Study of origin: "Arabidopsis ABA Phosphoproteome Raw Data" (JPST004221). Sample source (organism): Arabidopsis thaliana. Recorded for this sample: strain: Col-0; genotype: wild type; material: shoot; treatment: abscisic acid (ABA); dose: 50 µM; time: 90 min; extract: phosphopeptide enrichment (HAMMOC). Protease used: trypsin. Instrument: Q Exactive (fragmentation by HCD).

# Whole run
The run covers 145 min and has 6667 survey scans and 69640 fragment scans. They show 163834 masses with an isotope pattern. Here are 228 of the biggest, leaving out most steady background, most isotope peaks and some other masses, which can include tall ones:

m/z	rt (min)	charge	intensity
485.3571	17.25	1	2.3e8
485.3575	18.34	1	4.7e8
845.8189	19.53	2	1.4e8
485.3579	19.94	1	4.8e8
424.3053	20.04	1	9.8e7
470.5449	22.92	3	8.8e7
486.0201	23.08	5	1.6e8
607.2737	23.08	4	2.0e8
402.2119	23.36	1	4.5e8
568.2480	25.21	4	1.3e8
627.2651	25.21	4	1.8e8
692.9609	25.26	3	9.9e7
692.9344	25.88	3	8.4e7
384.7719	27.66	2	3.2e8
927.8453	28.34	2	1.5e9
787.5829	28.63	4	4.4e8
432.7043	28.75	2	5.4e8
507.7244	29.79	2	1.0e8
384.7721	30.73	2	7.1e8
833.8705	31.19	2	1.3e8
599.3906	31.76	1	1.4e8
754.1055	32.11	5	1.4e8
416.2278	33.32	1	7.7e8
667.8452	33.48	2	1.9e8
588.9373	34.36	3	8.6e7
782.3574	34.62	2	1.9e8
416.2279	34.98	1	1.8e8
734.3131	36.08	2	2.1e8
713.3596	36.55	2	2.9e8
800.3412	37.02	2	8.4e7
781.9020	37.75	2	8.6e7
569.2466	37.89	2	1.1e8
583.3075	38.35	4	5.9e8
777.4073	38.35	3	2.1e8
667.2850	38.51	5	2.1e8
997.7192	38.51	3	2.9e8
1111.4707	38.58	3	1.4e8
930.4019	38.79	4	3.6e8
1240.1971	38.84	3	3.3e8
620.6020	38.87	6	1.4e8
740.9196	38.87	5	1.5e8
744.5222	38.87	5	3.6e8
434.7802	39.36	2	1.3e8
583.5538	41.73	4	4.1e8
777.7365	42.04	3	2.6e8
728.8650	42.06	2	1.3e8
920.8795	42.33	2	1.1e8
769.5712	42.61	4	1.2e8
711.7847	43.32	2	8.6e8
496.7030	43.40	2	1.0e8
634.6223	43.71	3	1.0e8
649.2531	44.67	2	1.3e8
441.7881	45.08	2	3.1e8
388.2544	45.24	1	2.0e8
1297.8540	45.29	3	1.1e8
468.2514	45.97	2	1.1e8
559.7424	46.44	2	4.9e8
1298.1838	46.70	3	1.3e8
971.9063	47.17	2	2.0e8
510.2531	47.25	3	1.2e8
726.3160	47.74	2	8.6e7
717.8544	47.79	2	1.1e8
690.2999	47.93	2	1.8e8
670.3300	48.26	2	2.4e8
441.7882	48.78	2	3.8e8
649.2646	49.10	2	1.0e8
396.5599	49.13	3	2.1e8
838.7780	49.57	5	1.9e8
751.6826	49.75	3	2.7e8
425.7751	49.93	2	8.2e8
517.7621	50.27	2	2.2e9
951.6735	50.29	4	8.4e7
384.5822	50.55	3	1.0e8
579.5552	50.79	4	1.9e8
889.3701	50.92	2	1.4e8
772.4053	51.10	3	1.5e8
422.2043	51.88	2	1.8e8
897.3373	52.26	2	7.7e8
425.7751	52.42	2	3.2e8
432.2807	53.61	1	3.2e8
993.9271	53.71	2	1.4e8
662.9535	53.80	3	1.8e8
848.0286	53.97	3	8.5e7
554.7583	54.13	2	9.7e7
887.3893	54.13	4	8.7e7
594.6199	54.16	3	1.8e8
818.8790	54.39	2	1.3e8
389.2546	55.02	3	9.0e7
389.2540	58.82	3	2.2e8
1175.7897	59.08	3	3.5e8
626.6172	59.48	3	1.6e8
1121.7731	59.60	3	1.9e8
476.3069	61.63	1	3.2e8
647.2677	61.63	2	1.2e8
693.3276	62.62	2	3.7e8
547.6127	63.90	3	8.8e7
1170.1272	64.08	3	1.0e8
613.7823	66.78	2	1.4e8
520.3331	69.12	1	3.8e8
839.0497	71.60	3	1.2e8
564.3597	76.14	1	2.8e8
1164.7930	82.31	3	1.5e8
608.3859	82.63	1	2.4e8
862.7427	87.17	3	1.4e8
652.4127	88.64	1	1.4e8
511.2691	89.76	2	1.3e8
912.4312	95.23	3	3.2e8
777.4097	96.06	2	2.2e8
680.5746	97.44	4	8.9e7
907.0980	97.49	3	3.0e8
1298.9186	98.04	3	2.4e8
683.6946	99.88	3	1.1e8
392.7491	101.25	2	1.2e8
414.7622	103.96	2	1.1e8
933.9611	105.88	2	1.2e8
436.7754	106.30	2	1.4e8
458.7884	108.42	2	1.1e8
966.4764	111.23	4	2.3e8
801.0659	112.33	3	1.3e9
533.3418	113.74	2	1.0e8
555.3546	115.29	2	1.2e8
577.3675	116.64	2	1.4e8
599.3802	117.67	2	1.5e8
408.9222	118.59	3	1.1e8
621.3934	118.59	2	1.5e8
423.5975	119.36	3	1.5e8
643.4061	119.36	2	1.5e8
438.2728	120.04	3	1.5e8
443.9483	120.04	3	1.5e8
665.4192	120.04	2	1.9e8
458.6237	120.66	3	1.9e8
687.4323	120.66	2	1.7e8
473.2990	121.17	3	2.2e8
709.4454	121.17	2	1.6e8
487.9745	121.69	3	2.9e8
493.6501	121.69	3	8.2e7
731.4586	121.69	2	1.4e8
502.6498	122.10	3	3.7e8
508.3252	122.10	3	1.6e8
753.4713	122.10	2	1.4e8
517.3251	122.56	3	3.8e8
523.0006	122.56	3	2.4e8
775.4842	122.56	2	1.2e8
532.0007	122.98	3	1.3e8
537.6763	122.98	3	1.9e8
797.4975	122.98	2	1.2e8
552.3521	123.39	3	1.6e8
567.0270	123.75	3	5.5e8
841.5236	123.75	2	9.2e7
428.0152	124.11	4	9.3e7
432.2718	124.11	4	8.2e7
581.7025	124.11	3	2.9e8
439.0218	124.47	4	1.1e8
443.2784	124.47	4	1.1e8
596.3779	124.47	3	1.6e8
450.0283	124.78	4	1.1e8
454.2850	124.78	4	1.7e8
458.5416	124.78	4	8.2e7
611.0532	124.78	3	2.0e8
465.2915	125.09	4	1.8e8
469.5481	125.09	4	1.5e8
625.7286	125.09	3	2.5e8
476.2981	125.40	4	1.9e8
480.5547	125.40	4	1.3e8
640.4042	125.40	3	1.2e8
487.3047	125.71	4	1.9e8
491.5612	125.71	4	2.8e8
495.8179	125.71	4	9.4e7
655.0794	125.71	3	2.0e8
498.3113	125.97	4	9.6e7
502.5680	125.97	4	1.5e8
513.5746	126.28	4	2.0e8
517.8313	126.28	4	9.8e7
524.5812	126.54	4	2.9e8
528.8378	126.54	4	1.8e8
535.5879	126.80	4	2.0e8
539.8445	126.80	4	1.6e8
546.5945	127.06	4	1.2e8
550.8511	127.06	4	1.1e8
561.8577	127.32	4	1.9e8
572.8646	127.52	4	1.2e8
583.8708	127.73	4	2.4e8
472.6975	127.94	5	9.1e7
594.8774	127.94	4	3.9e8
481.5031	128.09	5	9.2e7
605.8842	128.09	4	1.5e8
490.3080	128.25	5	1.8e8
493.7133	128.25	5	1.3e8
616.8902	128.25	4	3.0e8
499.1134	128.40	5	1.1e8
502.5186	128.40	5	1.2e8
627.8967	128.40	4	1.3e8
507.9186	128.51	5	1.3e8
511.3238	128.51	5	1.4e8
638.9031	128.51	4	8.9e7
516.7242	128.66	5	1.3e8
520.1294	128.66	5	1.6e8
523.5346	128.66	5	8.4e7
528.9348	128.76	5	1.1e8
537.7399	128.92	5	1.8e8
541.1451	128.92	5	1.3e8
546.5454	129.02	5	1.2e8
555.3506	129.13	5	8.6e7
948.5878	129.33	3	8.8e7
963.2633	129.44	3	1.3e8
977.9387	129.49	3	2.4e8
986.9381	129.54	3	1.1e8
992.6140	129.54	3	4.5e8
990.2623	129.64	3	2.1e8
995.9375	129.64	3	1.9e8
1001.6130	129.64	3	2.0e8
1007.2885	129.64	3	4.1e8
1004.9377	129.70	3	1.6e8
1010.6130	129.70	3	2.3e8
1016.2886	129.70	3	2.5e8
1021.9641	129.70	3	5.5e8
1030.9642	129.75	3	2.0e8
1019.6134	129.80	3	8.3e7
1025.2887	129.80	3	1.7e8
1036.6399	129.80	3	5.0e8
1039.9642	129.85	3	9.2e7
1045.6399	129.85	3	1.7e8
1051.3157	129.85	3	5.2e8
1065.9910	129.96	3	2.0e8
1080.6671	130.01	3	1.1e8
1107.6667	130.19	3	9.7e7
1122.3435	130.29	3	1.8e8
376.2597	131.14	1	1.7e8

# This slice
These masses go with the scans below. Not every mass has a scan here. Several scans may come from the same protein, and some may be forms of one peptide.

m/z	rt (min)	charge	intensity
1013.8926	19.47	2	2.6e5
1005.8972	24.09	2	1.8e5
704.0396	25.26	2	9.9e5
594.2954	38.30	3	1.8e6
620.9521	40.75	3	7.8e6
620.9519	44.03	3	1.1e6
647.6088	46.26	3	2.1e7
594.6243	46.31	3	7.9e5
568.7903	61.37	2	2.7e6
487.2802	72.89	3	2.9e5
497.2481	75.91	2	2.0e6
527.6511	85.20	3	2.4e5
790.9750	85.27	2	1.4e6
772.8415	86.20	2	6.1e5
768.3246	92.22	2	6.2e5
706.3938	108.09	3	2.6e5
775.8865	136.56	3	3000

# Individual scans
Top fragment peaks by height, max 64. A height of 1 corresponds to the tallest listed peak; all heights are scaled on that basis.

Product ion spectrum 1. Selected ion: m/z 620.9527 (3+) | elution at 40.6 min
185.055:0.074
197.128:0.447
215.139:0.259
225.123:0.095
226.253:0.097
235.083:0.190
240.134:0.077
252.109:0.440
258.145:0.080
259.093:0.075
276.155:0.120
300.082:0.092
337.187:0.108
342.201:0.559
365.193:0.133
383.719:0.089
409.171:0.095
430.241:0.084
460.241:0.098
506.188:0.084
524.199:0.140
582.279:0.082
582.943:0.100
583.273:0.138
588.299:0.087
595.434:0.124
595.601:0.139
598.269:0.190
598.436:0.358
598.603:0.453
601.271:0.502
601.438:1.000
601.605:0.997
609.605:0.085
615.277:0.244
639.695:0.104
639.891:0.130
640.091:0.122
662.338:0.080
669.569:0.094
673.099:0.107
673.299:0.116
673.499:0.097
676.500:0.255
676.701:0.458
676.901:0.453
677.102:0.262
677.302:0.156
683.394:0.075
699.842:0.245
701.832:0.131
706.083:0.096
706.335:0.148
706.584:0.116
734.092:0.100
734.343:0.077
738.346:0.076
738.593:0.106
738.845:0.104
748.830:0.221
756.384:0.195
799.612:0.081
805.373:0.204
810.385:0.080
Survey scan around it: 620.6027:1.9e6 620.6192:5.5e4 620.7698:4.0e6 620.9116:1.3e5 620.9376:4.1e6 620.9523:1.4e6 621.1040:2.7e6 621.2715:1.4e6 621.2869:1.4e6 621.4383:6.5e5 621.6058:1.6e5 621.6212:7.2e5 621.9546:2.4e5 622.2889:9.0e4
Peak labels:
430.241  y4
683.394  y6
342.201  y6(2+)
748.830  y12(2+)
805.373  y13(2+)
252.109  b2
365.193  b3
383.719  y7-98(2+)
699.842  y12-98(2+)
756.384  y13-98(2+)
235.083  b2-17
615.277  prec-17(3+)
Likeliest peptide: NHITTEWDT(+79.97)PRPSAR 90%

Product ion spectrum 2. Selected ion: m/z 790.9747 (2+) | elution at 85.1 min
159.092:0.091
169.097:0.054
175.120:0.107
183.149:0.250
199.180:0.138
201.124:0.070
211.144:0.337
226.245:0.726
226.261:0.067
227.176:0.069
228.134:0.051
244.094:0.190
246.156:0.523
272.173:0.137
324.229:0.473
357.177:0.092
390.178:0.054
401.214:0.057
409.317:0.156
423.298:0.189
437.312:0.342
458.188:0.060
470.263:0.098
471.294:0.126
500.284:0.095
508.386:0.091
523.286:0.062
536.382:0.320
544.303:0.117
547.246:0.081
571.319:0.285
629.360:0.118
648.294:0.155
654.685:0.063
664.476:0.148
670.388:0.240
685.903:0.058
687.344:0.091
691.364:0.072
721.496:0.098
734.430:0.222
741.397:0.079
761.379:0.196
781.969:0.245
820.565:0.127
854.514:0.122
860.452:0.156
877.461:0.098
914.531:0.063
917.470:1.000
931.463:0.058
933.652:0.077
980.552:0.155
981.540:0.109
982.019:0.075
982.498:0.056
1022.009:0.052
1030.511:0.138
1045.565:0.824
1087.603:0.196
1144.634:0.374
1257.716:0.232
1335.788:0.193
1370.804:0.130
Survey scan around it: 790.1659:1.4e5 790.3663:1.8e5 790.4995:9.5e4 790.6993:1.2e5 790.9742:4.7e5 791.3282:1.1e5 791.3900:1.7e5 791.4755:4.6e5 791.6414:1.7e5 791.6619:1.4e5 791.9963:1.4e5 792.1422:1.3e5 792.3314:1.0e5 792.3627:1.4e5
Peak labels:
175.120  y1
246.156  y2
547.246  y5
648.294  y6
761.379  y7
860.452  y8
917.470  y9
1045.565  y10
523.286  y10(2+)
1144.634  y11
1257.716  y12
629.360  y12(2+)
1370.804  y13
685.903  y13(2+)
734.430  y14(2+)
211.144  b2
324.229  b3
437.312  b4
536.382  b5
664.476  b6
721.496  b7
820.565  b8
933.652  b9
1335.788  b13
183.149  a2
409.317  a4
508.386  a5
781.969  prec-18(2+)
199.180  IL-28 internal
227.176  IL internal
423.298  PILV internal
Likeliest peptide: LPILVKGVLTGEDAR 99%

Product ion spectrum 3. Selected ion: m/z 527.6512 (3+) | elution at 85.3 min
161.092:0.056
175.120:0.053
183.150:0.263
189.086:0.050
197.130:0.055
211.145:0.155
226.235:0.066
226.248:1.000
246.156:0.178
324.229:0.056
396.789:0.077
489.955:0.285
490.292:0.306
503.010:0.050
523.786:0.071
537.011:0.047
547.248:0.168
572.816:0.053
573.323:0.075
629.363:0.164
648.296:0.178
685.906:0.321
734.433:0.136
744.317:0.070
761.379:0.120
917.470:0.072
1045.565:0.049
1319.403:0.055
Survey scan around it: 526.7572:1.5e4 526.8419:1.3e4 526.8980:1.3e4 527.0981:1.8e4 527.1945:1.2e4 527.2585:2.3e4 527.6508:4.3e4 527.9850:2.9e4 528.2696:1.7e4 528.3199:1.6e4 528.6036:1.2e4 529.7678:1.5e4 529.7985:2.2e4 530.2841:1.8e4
Same neutral mass as scan 2, in a different charge state and at about the same time. Recurring here: scan 2's y5, y6, y7, y9, y10, y12(2+), y13(2+) and y14(2+).
Peak labels:
175.120  y1
246.156  y2
547.248  y5
648.296  y6
761.379  y7
917.470  y9
1045.565  y10
572.816  y11(2+)
629.363  y12(2+)
685.906  y13(2+)
734.433  y14(2+)
489.955  y14(3+)
211.145  b2
324.229  b3
183.150  a2
490.292  y14(3+) iso1
573.323  y11(2+) iso1
Likeliest peptide: LPILVKGVLTGEDAR 99%

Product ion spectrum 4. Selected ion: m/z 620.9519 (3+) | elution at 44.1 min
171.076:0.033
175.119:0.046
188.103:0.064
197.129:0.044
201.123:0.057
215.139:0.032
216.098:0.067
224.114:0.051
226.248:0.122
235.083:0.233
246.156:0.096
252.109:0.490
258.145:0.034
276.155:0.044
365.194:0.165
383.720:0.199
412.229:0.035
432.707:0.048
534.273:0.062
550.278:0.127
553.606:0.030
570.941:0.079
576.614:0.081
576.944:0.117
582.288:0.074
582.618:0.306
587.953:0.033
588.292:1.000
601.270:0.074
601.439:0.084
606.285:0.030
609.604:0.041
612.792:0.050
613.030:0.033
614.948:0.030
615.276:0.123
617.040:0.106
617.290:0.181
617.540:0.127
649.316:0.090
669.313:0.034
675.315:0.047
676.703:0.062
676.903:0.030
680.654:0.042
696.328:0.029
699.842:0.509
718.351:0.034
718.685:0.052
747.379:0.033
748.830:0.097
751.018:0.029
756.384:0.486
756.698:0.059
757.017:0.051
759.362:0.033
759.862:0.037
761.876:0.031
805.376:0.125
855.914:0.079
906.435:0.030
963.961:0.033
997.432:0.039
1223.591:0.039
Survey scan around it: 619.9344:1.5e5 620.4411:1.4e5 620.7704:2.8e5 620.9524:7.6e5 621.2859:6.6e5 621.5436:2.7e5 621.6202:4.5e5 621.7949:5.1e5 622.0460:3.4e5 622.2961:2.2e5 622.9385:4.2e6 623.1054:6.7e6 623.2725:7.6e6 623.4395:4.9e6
The same precursor as scan 1, but 4 min later. A modification may sit on another residue here, which would move the fragments between the two sites. Shared peaks include that scan's b2, b3, y12(2+) and y13(2+).
Peak labels:
175.119  y1
246.156  y2
432.707  y7(2+)
748.830  y12(2+)
805.376  y13(2+)
252.109  b2
365.194  b3
696.328  b6
997.432  b8
412.229  y4-98
383.720  y7-98(2+)
534.273  y9-98(2+)
649.316  y11-98(2+)
699.842  y12-98(2+)
756.384  y13-98(2+)
235.083  b2-17
759.362  b13-98(2+)
224.114  a2
588.292  prec-98(3+)
614.948  prec-18(3+)
615.276  prec-17(3+)
197.129  IT-18 internal
215.139  IT internal
759.862  b13-98(2+) iso1
Likeliest peptide: NHITTEWDTPRPS(+79.97)AR 60% / NHITTEWDT(+79.97)PRPSAR 35%

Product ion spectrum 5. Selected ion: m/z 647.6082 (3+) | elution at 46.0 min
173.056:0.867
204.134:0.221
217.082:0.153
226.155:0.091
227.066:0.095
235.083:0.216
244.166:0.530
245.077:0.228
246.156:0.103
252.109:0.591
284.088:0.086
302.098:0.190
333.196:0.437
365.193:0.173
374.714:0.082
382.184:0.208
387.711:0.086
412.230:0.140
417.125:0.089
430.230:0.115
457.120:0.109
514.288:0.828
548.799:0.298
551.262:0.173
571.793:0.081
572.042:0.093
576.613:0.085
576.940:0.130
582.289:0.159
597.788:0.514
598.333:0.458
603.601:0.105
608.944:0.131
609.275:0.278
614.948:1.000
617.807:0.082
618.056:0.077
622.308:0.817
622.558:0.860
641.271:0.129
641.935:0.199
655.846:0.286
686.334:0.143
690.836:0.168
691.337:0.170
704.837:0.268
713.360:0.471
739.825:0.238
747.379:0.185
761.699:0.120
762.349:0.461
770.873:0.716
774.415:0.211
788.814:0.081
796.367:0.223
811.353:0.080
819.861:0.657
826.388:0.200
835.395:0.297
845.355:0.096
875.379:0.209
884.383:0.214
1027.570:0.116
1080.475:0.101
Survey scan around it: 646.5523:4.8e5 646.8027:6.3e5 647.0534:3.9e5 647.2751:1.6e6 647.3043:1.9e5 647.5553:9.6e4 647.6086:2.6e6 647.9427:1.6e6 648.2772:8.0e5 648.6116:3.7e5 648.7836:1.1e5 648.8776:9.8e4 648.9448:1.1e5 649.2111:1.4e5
Compared with scan 1, the neutral mass is about 79.97 Da heavier. Recurring here: scan 1's b2 and b3. Moved by the same mass, divided by the ion's charge: scan 1's y6(2+) to 382.184, y12(2+) to 788.814, y13(2+) to 845.355.
Peak labels:
246.156  y2
382.184  y6(2+)
788.814  y12(2+)
845.355  y13(2+)
252.109  b2
365.193  b3
412.230  y4-98
333.196  y6-98(2+)
739.825  y12-98(2+)
796.367  y13-98(2+)
235.083  b2-17
1080.475  b9-98
614.948  prec-98(3+)
641.935  prec-17(3+)
Likeliest peptide: NHITTEWDT(+79.97)PRPS(+79.97)AR 65% / NHIT(+79.97)TEWDTPRPS(+79.97)AR 15% / NHITT(+79.97)EWDTPRPS(+79.97)AR 10%
Likely co-fragmented peptide: GDEDDDVS(+79.97)PRPFGTQPK (3+, m/z 647.27): b2 173.056, y2 244.166, b3 302.098, b4 417.125, y7 774.415, y9 1027.570

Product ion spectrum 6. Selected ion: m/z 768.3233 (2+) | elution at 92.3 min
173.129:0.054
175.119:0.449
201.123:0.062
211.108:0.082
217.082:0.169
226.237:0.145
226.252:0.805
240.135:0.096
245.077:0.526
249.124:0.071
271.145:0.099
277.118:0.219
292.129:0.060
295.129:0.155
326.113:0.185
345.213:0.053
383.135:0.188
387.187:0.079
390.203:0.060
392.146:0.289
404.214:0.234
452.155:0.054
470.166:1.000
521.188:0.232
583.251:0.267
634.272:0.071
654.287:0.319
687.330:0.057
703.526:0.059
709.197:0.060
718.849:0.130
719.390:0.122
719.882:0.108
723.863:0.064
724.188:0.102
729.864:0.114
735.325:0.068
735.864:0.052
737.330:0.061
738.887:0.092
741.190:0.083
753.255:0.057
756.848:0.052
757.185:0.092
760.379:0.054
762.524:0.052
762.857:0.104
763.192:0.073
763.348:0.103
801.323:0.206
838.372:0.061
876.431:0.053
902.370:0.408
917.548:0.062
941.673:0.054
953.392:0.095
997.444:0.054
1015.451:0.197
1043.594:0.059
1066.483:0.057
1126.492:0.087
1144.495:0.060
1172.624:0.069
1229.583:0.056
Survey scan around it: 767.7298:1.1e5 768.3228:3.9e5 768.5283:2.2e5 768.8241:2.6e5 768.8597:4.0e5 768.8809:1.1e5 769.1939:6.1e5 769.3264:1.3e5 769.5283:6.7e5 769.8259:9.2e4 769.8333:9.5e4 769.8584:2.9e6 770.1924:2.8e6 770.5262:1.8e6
Peak labels:
175.119  y1
326.113  y2
383.135  y3
470.166  y4
583.251  y5
654.287  y6
801.323  y7
902.370  y8
1015.451  y9
1144.495  y10
245.077  b2
392.146  b3
521.188  b4
634.272  b5
735.325  b6
953.392  b8
1066.483  b9
452.155  y4-18
737.330  y7-64
838.372  y8-64
997.444  y9-18
1126.492  y10-18
217.082  a2
173.129  LS-28 internal
201.123  LS internal
249.124  EF-28 internal
277.118  EF internal
390.203  FEL internal
Likeliest peptide: DEFELTM(+15.99)ALSGC(+47.98)R 90%

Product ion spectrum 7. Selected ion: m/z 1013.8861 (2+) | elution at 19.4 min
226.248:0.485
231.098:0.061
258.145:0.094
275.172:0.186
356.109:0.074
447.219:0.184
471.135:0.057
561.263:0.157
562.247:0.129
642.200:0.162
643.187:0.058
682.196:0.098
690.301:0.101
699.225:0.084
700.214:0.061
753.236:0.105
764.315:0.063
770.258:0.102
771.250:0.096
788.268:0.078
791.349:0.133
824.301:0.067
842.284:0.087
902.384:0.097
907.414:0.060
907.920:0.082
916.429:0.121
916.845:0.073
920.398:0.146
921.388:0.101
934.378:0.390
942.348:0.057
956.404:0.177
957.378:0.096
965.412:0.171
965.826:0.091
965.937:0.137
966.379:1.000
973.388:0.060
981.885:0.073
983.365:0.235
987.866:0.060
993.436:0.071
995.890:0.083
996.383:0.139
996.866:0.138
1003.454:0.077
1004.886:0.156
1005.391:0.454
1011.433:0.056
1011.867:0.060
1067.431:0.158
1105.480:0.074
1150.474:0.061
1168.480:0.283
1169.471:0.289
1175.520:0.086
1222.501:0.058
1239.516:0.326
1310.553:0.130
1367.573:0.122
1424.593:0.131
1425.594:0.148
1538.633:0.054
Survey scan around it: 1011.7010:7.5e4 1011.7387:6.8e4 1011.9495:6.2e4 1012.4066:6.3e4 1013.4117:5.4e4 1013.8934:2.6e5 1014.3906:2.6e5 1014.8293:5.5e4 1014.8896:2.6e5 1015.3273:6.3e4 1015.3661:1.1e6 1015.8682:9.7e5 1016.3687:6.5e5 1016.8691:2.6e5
Peak labels:
275.172  y2
447.219  y4
561.263  y5
690.301  y6
791.349  y7
920.398  y8
1067.431  y9
1168.480  y10
1239.516  y11
1310.553  y12
1367.573  y13
1424.593  y14
1538.633  y15
788.268  b8
258.145  y2-17
902.384  y8-18
1150.474  y10-18
1175.520  y11-64
356.109  b3-18
471.135  b4-18
642.200  b6-18
643.187  b6-17
699.225  b7-18
770.258  b8-18
842.284  b9-17
942.348  b10-18
231.098  a2
1004.886  prec-18(2+)
1425.594  y14 iso1
Likeliest peptide: EEDDNGGAATM(+15.99)ETENGDQK 90%

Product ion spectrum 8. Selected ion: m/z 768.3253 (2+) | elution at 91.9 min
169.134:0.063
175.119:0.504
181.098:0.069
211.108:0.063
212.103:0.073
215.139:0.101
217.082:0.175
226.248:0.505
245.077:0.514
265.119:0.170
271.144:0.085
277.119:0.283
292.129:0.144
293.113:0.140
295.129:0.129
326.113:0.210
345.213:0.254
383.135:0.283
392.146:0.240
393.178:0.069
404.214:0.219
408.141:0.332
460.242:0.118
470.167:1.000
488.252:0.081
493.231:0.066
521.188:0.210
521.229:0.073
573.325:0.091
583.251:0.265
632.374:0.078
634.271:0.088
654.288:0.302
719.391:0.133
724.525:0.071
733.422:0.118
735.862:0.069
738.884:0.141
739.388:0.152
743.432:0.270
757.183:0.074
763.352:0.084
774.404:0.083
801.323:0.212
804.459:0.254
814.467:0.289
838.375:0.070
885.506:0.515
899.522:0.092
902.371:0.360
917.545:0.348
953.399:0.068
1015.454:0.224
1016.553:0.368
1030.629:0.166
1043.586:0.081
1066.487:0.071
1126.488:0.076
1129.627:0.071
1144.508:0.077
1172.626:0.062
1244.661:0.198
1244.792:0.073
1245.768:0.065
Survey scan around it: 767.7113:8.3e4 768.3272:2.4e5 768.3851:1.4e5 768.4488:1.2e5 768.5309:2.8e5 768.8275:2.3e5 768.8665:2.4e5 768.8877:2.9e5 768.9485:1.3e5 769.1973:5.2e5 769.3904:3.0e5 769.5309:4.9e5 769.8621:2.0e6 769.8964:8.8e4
The same precursor as scan 6 and at about the same time. Recurring here: scan 6's y3, y4, y5, y6, y7, y8, y9 and y10.
Peak labels:
175.119  y1
326.113  y2
383.135  y3
470.167  y4
583.251  y5
654.288  y6
801.323  y7
902.371  y8
1015.454  y9
1144.508  y10
245.077  b2
392.146  b3
521.188  b4
634.271  b5
953.399  b8
1066.487  b9
838.375  y8-64
1126.488  y10-18
217.082  a2
215.139  LT internal
277.119  EF internal
Likeliest peptide: DEFELTM(+15.99)ALSGC(+47.98)R 90%

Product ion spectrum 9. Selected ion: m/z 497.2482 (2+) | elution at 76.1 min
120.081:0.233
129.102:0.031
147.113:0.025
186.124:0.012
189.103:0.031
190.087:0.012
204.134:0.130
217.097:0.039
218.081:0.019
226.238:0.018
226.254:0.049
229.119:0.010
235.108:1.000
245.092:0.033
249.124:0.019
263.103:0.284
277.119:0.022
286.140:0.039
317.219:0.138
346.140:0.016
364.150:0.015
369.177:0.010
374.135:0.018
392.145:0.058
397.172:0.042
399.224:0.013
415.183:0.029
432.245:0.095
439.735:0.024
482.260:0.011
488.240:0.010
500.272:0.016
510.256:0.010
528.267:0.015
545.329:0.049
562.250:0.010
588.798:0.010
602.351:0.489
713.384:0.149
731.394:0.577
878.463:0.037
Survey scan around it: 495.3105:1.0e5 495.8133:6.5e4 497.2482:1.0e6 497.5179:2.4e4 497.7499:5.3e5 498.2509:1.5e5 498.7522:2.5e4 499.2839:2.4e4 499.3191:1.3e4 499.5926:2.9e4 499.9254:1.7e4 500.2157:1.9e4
Peak labels:
147.113  y1
204.134  y2
317.219  y3
432.245  y4
545.329  y5
602.351  y6
731.394  y7
878.463  y8
439.735  y8(2+)
263.103  b2
392.145  b3
562.250  b5
129.102  y1-18
186.124  y2-18
713.384  y7-18
245.092  b2-18
374.135  b3-18
235.108  a2
364.150  a3
488.240  prec-18(2+)
229.119  LD internal
249.124  FE-28 internal
277.119  FE internal
286.140  GLD internal
399.224  GLDL internal
415.183  EGLD internal
120.081  immonium F
Likeliest peptide: N(+0.98)FEGLDLGK 99%

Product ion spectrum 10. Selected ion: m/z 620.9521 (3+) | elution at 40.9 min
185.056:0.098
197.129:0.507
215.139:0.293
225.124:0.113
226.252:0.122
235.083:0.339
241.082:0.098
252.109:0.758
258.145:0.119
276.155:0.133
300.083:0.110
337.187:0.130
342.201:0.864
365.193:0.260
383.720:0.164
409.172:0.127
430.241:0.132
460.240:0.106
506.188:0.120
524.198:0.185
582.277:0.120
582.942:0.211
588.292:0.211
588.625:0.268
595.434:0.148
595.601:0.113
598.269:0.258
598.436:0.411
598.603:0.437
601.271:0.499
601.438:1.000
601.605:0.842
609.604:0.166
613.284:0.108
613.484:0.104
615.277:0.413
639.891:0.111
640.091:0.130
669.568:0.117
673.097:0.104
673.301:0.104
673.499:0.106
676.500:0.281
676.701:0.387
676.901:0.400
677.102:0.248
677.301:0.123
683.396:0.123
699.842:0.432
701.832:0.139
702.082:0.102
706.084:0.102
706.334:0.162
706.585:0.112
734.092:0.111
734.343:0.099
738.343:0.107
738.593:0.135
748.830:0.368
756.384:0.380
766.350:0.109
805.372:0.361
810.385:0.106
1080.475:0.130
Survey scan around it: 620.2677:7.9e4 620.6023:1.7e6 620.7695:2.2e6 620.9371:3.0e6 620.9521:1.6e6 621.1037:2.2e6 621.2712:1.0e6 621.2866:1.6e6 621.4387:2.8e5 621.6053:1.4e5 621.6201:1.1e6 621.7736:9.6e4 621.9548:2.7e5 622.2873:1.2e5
The same precursor as scan 1 and at about the same time. The peaks in common include that scan's b2, b3, y4, y6, y6(2+), y12(2+) and y13(2+).
Peak labels:
430.241  y4
683.396  y6
342.201  y6(2+)
748.830  y12(2+)
805.372  y13(2+)
252.109  b2
365.193  b3
383.720  y7-98(2+)
699.842  y12-98(2+)
756.384  y13-98(2+)
235.083  b2-17
1080.475  b9-98
588.292  prec-98(3+)
615.277  prec-17(3+)
588.625  prec-98(3+) iso1
Likeliest peptide: NHITTEWDT(+79.97)PRPSAR 90%

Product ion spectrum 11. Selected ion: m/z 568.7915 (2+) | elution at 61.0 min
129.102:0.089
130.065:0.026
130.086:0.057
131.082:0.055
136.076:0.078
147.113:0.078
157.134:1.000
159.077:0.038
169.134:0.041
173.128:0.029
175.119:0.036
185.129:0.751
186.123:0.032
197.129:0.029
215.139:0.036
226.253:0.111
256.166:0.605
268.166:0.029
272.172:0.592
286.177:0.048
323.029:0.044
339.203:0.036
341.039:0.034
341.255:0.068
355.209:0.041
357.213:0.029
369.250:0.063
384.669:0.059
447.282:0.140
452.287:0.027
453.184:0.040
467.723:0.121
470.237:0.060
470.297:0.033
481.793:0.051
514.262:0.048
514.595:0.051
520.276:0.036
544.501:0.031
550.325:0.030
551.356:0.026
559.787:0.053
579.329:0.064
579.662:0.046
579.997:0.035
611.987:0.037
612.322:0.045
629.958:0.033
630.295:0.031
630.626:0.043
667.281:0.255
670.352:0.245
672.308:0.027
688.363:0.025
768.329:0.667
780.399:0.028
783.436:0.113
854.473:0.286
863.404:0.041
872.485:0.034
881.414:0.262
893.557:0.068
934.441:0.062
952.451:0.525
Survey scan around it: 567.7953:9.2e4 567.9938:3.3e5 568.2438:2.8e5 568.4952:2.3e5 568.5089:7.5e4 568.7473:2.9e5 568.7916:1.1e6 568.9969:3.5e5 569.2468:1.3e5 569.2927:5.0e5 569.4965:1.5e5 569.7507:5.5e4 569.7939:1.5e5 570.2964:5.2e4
Peak labels:
175.119  y1
272.172  y2
453.184  y3
667.281  y5
768.329  y6
384.669  y6(2+)
881.414  y7
952.451  y8
185.129  b2
256.166  b3
369.250  b4
470.297  b5
355.209  y3-98
470.237  y4-98
670.352  y6-98
783.436  y7-98
863.404  y7-18
854.473  y8-98
934.441  y8-18
467.723  y8-18(2+)
452.287  b5-18
551.356  b6-18
157.134  a2
341.255  a4
559.787  prec-18(2+)
197.129  LT-18 internal
215.139  LT internal
268.166  ALT-18 internal
286.177  ALT internal
Likeliest peptide: AIALTVDT(+79.97)PR 99%

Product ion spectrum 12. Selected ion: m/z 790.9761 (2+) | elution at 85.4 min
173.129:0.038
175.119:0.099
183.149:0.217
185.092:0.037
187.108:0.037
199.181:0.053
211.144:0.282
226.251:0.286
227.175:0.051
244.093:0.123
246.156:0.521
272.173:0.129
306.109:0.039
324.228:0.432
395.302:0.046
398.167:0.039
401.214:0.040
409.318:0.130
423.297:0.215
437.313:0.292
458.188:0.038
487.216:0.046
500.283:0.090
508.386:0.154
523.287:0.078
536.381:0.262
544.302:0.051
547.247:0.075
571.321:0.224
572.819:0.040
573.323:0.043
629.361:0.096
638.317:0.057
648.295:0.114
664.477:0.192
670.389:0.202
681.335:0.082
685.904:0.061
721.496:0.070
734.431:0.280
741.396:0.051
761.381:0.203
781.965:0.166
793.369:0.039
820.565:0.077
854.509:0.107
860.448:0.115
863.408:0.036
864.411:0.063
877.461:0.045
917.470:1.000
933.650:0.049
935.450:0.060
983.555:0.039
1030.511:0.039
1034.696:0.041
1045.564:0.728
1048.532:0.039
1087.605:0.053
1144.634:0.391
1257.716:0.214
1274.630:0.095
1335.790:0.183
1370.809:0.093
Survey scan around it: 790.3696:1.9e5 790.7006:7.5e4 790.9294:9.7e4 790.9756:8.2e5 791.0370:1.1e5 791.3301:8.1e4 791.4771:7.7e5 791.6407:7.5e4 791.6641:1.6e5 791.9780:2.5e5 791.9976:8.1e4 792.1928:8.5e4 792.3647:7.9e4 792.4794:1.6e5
Same precursor as scan 2 and at about the same time. The peaks in common include that scan's y10, y10(2+), y11, y12, y12(2+), y13, y13(2+) and y14(2+).
Peak labels:
175.119  y1
246.156  y2
547.247  y5
648.295  y6
761.381  y7
860.448  y8
917.470  y9
1045.564  y10
523.287  y10(2+)
1144.634  y11
572.819  y11(2+)
1257.716  y12
629.361  y12(2+)
1370.809  y13
685.904  y13(2+)
734.431  y14(2+)
211.144  b2
324.228  b3
437.313  b4
536.381  b5
664.477  b6
721.496  b7
820.565  b8
933.650  b9
1034.696  b10
1335.790  b13
183.149  a2
409.318  a4
508.386  a5
781.965  prec-18(2+)
199.181  IL-28 internal
227.175  IL internal
423.297  PILV internal
573.323  y11(2+) iso1
Likeliest peptide: LPILVKGVLTGEDAR 99%

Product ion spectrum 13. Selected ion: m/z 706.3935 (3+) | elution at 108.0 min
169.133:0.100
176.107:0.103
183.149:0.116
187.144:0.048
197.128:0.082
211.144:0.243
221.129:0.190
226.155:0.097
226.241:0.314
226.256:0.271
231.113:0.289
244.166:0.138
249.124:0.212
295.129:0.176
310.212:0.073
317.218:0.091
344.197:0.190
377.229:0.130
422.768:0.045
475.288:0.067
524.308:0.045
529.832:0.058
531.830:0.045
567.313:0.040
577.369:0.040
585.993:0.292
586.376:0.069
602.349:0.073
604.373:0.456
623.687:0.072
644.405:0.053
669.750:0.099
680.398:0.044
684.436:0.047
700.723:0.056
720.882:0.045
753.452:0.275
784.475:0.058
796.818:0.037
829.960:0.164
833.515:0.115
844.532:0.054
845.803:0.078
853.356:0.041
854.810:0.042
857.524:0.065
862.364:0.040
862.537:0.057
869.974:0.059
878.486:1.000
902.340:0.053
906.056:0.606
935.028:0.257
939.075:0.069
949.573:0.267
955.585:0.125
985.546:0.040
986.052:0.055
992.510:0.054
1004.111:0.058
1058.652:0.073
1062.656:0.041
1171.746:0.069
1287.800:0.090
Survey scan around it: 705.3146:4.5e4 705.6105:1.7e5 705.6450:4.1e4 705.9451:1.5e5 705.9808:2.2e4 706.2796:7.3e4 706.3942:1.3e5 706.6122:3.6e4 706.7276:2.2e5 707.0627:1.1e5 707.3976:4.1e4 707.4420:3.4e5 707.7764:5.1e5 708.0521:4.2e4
Peak labels:
317.218  y3
602.349  y6
992.510  y9
829.960  y15(2+)
878.486  y16(2+)
585.993  y16(3+)
935.028  y17(2+)
623.687  y17(3+)
985.546  y18(2+)
249.124  b2
869.974  y16-17(2+)
231.113  b2-18
344.197  b3-18
221.129  a2
700.723  prec-17(3+)
986.052  y18(2+) iso1
Likeliest peptide: FTLPPNLTLKNFEGLDLGK 90%

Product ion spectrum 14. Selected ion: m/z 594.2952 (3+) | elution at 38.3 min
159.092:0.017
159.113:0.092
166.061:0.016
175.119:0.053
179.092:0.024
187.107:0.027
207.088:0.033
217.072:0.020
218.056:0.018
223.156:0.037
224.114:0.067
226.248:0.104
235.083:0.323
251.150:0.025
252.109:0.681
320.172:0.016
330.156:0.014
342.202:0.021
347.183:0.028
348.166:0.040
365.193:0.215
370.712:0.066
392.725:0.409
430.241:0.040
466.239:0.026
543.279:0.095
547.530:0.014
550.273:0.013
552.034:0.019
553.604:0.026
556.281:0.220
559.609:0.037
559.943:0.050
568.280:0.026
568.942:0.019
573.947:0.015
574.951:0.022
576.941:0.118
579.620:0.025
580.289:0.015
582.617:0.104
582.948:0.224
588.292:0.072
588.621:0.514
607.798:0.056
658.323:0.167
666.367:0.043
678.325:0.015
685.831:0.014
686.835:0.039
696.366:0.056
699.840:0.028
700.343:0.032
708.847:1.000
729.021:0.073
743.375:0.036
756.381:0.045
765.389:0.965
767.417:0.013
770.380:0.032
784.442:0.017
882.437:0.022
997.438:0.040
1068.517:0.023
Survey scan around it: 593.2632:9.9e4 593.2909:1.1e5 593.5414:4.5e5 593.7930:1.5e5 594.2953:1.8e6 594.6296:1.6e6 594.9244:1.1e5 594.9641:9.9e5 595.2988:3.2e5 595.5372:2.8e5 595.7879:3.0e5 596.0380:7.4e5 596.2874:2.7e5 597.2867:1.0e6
Relative to scan 10, the neutral mass is about 79.97 Da lighter. Recurring here: that scan's b2, b3, y4 and y6(2+). Shifted by that mass, divided by the ion's charge: scan 10's y12(2+) to 708.847, y13(2+) to 765.389.
Peak labels:
175.119  y1
430.241  y4
342.202  y6(2+)
784.442  y7
392.725  y7(2+)
543.279  y9(2+)
607.798  y10(2+)
658.323  y11(2+)
708.847  y12(2+)
765.389  y13(2+)
556.281  y14(3+)
252.109  b2
365.193  b3
466.239  b4
997.438  b8
666.367  y6-17
767.417  y7-17
882.437  y8-17
1068.517  y9-17
699.840  y12-18(2+)
756.381  y13-18(2+)
235.083  b2-17
347.183  b3-18
348.166  b3-17
678.325  b6-18
224.114  a2
588.292  prec-18(3+)
588.621  prec-17(3+)
223.156  HI-28 internal
251.150  HI internal
159.092  immonium W
700.343  y12-18(2+) iso1
Likeliest peptide: NHITTEWDTPRPSAR 99%

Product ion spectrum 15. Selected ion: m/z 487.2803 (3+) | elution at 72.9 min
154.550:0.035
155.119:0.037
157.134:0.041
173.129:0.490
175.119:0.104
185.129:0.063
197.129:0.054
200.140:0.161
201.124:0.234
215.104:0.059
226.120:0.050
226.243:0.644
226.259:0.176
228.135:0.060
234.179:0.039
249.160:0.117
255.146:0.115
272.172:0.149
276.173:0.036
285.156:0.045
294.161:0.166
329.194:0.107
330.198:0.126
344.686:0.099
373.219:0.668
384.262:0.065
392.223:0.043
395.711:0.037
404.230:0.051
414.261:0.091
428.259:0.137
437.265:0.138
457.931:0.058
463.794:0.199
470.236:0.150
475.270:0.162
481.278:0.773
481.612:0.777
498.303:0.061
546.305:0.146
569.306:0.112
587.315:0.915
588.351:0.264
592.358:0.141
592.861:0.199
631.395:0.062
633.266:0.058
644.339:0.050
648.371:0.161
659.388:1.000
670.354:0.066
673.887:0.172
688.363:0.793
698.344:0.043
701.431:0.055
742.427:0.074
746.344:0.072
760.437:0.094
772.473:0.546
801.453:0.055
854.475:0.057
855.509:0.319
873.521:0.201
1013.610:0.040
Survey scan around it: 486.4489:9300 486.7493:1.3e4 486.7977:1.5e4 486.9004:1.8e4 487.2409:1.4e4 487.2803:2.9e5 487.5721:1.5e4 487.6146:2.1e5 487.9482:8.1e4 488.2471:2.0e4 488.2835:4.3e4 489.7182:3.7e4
Peak labels:
175.119  y1
272.172  y2
373.219  y3
587.315  y5
294.161  y5(2+)
688.363  y6
344.686  y6(2+)
801.453  y7
592.861  y11(2+)
404.230  b4
475.270  b5
588.351  b6
659.388  b7
330.198  b7(2+)
772.473  b8
873.521  b9
437.265  b9(2+)
255.146  y2-17
470.236  y4-18
569.306  y5-18
285.156  y5-18(2+)
670.354  y6-18
392.223  y7-18(2+)
854.475  y8-18
855.509  b9-18
428.259  b9-18(2+)
631.395  a7
481.278  prec-18(3+)
157.134  AI-28 internal
173.129  TV-28 internal
185.129  AI internal
200.140  KA internal
201.124  TV internal
215.104  VD internal
276.173  FK internal
384.262  KAIA internal
481.612  prec-18(3+) iso1
Likeliest peptide: AGFKAIALTVDTPR 99%

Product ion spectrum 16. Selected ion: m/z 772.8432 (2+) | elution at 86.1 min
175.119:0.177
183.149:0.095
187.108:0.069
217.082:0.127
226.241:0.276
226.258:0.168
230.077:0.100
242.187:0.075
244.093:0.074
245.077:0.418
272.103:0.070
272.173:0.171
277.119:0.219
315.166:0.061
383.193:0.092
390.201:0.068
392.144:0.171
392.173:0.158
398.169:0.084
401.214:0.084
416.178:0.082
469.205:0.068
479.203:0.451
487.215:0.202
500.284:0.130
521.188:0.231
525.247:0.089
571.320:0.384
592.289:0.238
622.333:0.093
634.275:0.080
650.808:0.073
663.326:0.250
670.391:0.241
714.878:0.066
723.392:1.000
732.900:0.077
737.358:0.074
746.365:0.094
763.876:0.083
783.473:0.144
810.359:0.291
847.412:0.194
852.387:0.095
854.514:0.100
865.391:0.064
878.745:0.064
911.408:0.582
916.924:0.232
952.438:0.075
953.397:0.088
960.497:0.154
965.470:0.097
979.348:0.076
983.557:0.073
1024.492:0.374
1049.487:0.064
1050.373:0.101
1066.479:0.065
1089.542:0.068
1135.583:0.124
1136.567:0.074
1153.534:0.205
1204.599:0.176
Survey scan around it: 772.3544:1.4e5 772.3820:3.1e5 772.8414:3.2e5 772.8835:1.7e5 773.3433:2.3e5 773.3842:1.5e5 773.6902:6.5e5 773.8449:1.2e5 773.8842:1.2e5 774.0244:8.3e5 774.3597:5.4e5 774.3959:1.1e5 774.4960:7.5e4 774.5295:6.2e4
Against scan 8, the neutral mass is about 9.04 Da heavier. Recurring here: that scan's b2, b3, b4, b5, b8, b9 and y1. Moved by the same mass: scan 8's y3 to 392.173, y4 to 479.203, y5 to 592.289, y6 to 663.326, y7 to 810.359.
Peak labels:
175.119  y1
392.173  y3
479.203  y4
592.289  y5
663.326  y6
810.359  y7
911.408  y8
1024.492  y9
1153.534  y10
650.808  y11(2+)
245.077  b2
392.144  b3
521.188  b4
634.275  b5
953.397  b8
1066.479  b9
746.365  y7-64
847.412  y8-64
960.497  y9-64
1089.542  y10-64
217.082  a2
390.201  FEL internal
Likeliest peptide: DEFELTM(+15.99)ALSGC(+57.02)R 99%

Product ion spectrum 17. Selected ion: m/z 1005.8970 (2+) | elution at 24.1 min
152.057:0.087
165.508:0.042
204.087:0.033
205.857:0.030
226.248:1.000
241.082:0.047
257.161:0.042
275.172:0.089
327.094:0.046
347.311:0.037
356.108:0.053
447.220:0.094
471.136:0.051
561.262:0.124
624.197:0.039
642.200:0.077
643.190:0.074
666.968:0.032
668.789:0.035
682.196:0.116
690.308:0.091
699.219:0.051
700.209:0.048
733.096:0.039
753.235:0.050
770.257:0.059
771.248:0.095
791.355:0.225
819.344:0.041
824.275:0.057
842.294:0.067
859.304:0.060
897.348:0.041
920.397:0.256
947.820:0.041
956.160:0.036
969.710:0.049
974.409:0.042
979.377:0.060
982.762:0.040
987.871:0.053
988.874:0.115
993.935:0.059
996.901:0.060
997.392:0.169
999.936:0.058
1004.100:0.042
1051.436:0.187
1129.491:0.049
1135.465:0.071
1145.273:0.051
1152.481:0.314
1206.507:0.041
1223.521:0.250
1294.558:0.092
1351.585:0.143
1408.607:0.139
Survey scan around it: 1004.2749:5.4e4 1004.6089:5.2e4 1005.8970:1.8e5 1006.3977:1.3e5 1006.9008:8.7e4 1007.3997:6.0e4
Compared with scan 7, the neutral mass is about 15.98 Da lighter. The peaks in common include scan 7's y2, y4, y5, y6, y7 and y8. Shifted by that mass: that scan's y9 to 1051.436, y10 to 1152.481, y11 to 1223.521, y12 to 1294.558, y13 to 1351.585.
Peak labels:
275.172  y2
447.220  y4
561.262  y5
690.308  y6
791.355  y7
920.397  y8
1051.436  y9
1152.481  y10
1223.521  y11
1294.558  y12
1351.585  y13
1408.607  y14
819.344  y16(2+)
859.304  b9
257.161  y2-18
1135.465  y10-17
1206.507  y11-17
241.082  b2-18
356.108  b3-18
471.136  b4-18
642.200  b6-18
643.190  b6-17
699.219  b7-18
700.209  b7-17
770.257  b8-18
771.248  b8-17
996.901  prec-18(2+)
997.392  prec-17(2+)
Likeliest peptide: EEDDNGGAATMETENGDQK 99%

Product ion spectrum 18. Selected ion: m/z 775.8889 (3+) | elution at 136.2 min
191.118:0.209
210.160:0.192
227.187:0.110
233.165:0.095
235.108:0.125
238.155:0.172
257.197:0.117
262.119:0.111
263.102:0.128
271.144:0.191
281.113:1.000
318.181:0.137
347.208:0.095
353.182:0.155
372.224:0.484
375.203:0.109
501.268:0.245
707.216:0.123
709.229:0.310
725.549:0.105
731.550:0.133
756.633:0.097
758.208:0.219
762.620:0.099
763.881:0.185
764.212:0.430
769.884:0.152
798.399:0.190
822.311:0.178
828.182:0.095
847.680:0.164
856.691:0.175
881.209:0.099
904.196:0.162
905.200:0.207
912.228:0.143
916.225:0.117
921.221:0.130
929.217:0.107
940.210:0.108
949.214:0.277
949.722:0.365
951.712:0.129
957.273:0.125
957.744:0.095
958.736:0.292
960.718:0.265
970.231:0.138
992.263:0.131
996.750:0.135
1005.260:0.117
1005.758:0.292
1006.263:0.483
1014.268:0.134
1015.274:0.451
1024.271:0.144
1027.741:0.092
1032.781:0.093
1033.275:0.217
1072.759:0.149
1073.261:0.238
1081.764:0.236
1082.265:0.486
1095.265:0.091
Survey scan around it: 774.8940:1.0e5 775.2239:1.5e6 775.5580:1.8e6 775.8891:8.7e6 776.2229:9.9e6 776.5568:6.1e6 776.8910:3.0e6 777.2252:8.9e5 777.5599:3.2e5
Peak labels: nothing assigned
Likeliest peptide: not identified

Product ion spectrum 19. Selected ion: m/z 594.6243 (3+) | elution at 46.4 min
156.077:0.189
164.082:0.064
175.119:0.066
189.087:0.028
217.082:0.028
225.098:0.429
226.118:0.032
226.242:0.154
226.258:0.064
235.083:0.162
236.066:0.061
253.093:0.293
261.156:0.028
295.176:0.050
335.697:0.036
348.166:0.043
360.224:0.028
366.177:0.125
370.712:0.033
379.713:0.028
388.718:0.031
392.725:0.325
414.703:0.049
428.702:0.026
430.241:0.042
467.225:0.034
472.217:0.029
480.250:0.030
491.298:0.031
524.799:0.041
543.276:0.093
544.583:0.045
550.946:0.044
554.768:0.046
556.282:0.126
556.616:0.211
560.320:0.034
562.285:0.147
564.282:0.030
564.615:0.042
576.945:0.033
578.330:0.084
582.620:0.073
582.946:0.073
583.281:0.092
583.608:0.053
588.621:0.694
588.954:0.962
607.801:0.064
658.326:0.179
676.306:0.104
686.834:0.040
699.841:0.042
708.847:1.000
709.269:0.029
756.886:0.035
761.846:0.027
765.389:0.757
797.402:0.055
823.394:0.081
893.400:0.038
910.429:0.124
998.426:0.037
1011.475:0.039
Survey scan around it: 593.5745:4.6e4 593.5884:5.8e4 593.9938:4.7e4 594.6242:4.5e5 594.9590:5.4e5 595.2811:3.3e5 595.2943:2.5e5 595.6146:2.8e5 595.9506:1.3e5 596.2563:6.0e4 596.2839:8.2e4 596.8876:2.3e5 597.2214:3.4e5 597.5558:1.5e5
Against scan 14, this peptide measures about 0.99 Da heavier. Shared peaks include that scan's y4, y7(2+), y9(2+), y10(2+), y11(2+), y12(2+), y13(2+) and y14(3+). Moved by the same mass: that scan's b2 to 253.093, b3 to 366.177, b4 to 467.225, b8 to 998.426.
Peak labels:
175.119  y1
430.241  y4
392.725  y7(2+)
543.276  y9(2+)
607.801  y10(2+)
658.326  y11(2+)
708.847  y12(2+)
765.389  y13(2+)
556.282  y14(3+)
253.093  b2
366.177  b3
467.225  b4
998.426  b8
699.841  y12-18(2+)
235.083  b2-18
236.066  b2-17
348.166  b3-18
225.098  a2
588.621  prec-18(3+)
588.954  prec-17(3+)
189.087  DT-28 internal
217.082  DT internal
556.616  y14(3+) iso1
Likeliest peptide: N(+0.98)HITTEWDTPRPSAR 98%

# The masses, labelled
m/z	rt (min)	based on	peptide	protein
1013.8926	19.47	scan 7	EEDDNGGAATM(+15.99)ETENGDQK	SPDSYN1
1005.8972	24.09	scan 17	EEDDNGGAATMETENGDQK	SPDSYN1
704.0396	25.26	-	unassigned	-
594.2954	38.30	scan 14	NHITTEWDTPRPSAR	GLO1
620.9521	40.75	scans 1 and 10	NHITTEWDT(+79.97)PRPSAR	GLO1
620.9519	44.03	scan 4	NHITTEWDTPRPS(+79.97)AR (site uncertain)	GLO1
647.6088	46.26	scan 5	NHITTEWDT(+79.97)PRPS(+79.97)AR (site uncertain)	GLO1
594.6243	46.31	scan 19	N(+0.98)HITTEWDTPRPSAR	GLO1
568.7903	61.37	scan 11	AIALTVDT(+79.97)PR	GLO1 (or a close relative)
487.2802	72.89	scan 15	AGFKAIALTVDTPR	GLO1 (or a close relative)
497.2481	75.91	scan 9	N(+0.98)FEGLDLGK	GLO1 (or a close relative)
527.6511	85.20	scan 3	LPILVKGVLTGEDAR	GLO1
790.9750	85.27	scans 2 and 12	LPILVKGVLTGEDAR	GLO1
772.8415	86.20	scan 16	DEFELTM(+15.99)ALSGC(+57.02)R	GLO1 (or a close relative)
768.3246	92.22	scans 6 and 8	DEFELTM(+15.99)ALSGC(+47.98)R	GLO1 (or a close relative)
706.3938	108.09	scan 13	FTLPPNLTLKNFEGLDLGK	GLO1 (or a close relative)
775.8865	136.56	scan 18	unassigned	-

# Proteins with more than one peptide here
- Scans 1, 2, 3, 4, 5, 6, 8, 9, 10, 11, 12, 13, 14, 15, 16 and 19: 7 peptides of Glycolate oxidase 1 (GLO1, Q9LRR9). These scans cover residues 147-160, 172-190, 225-239, 332-344 and 352-366 of its 367 residues. 5 of the peptides could also come from a close relative.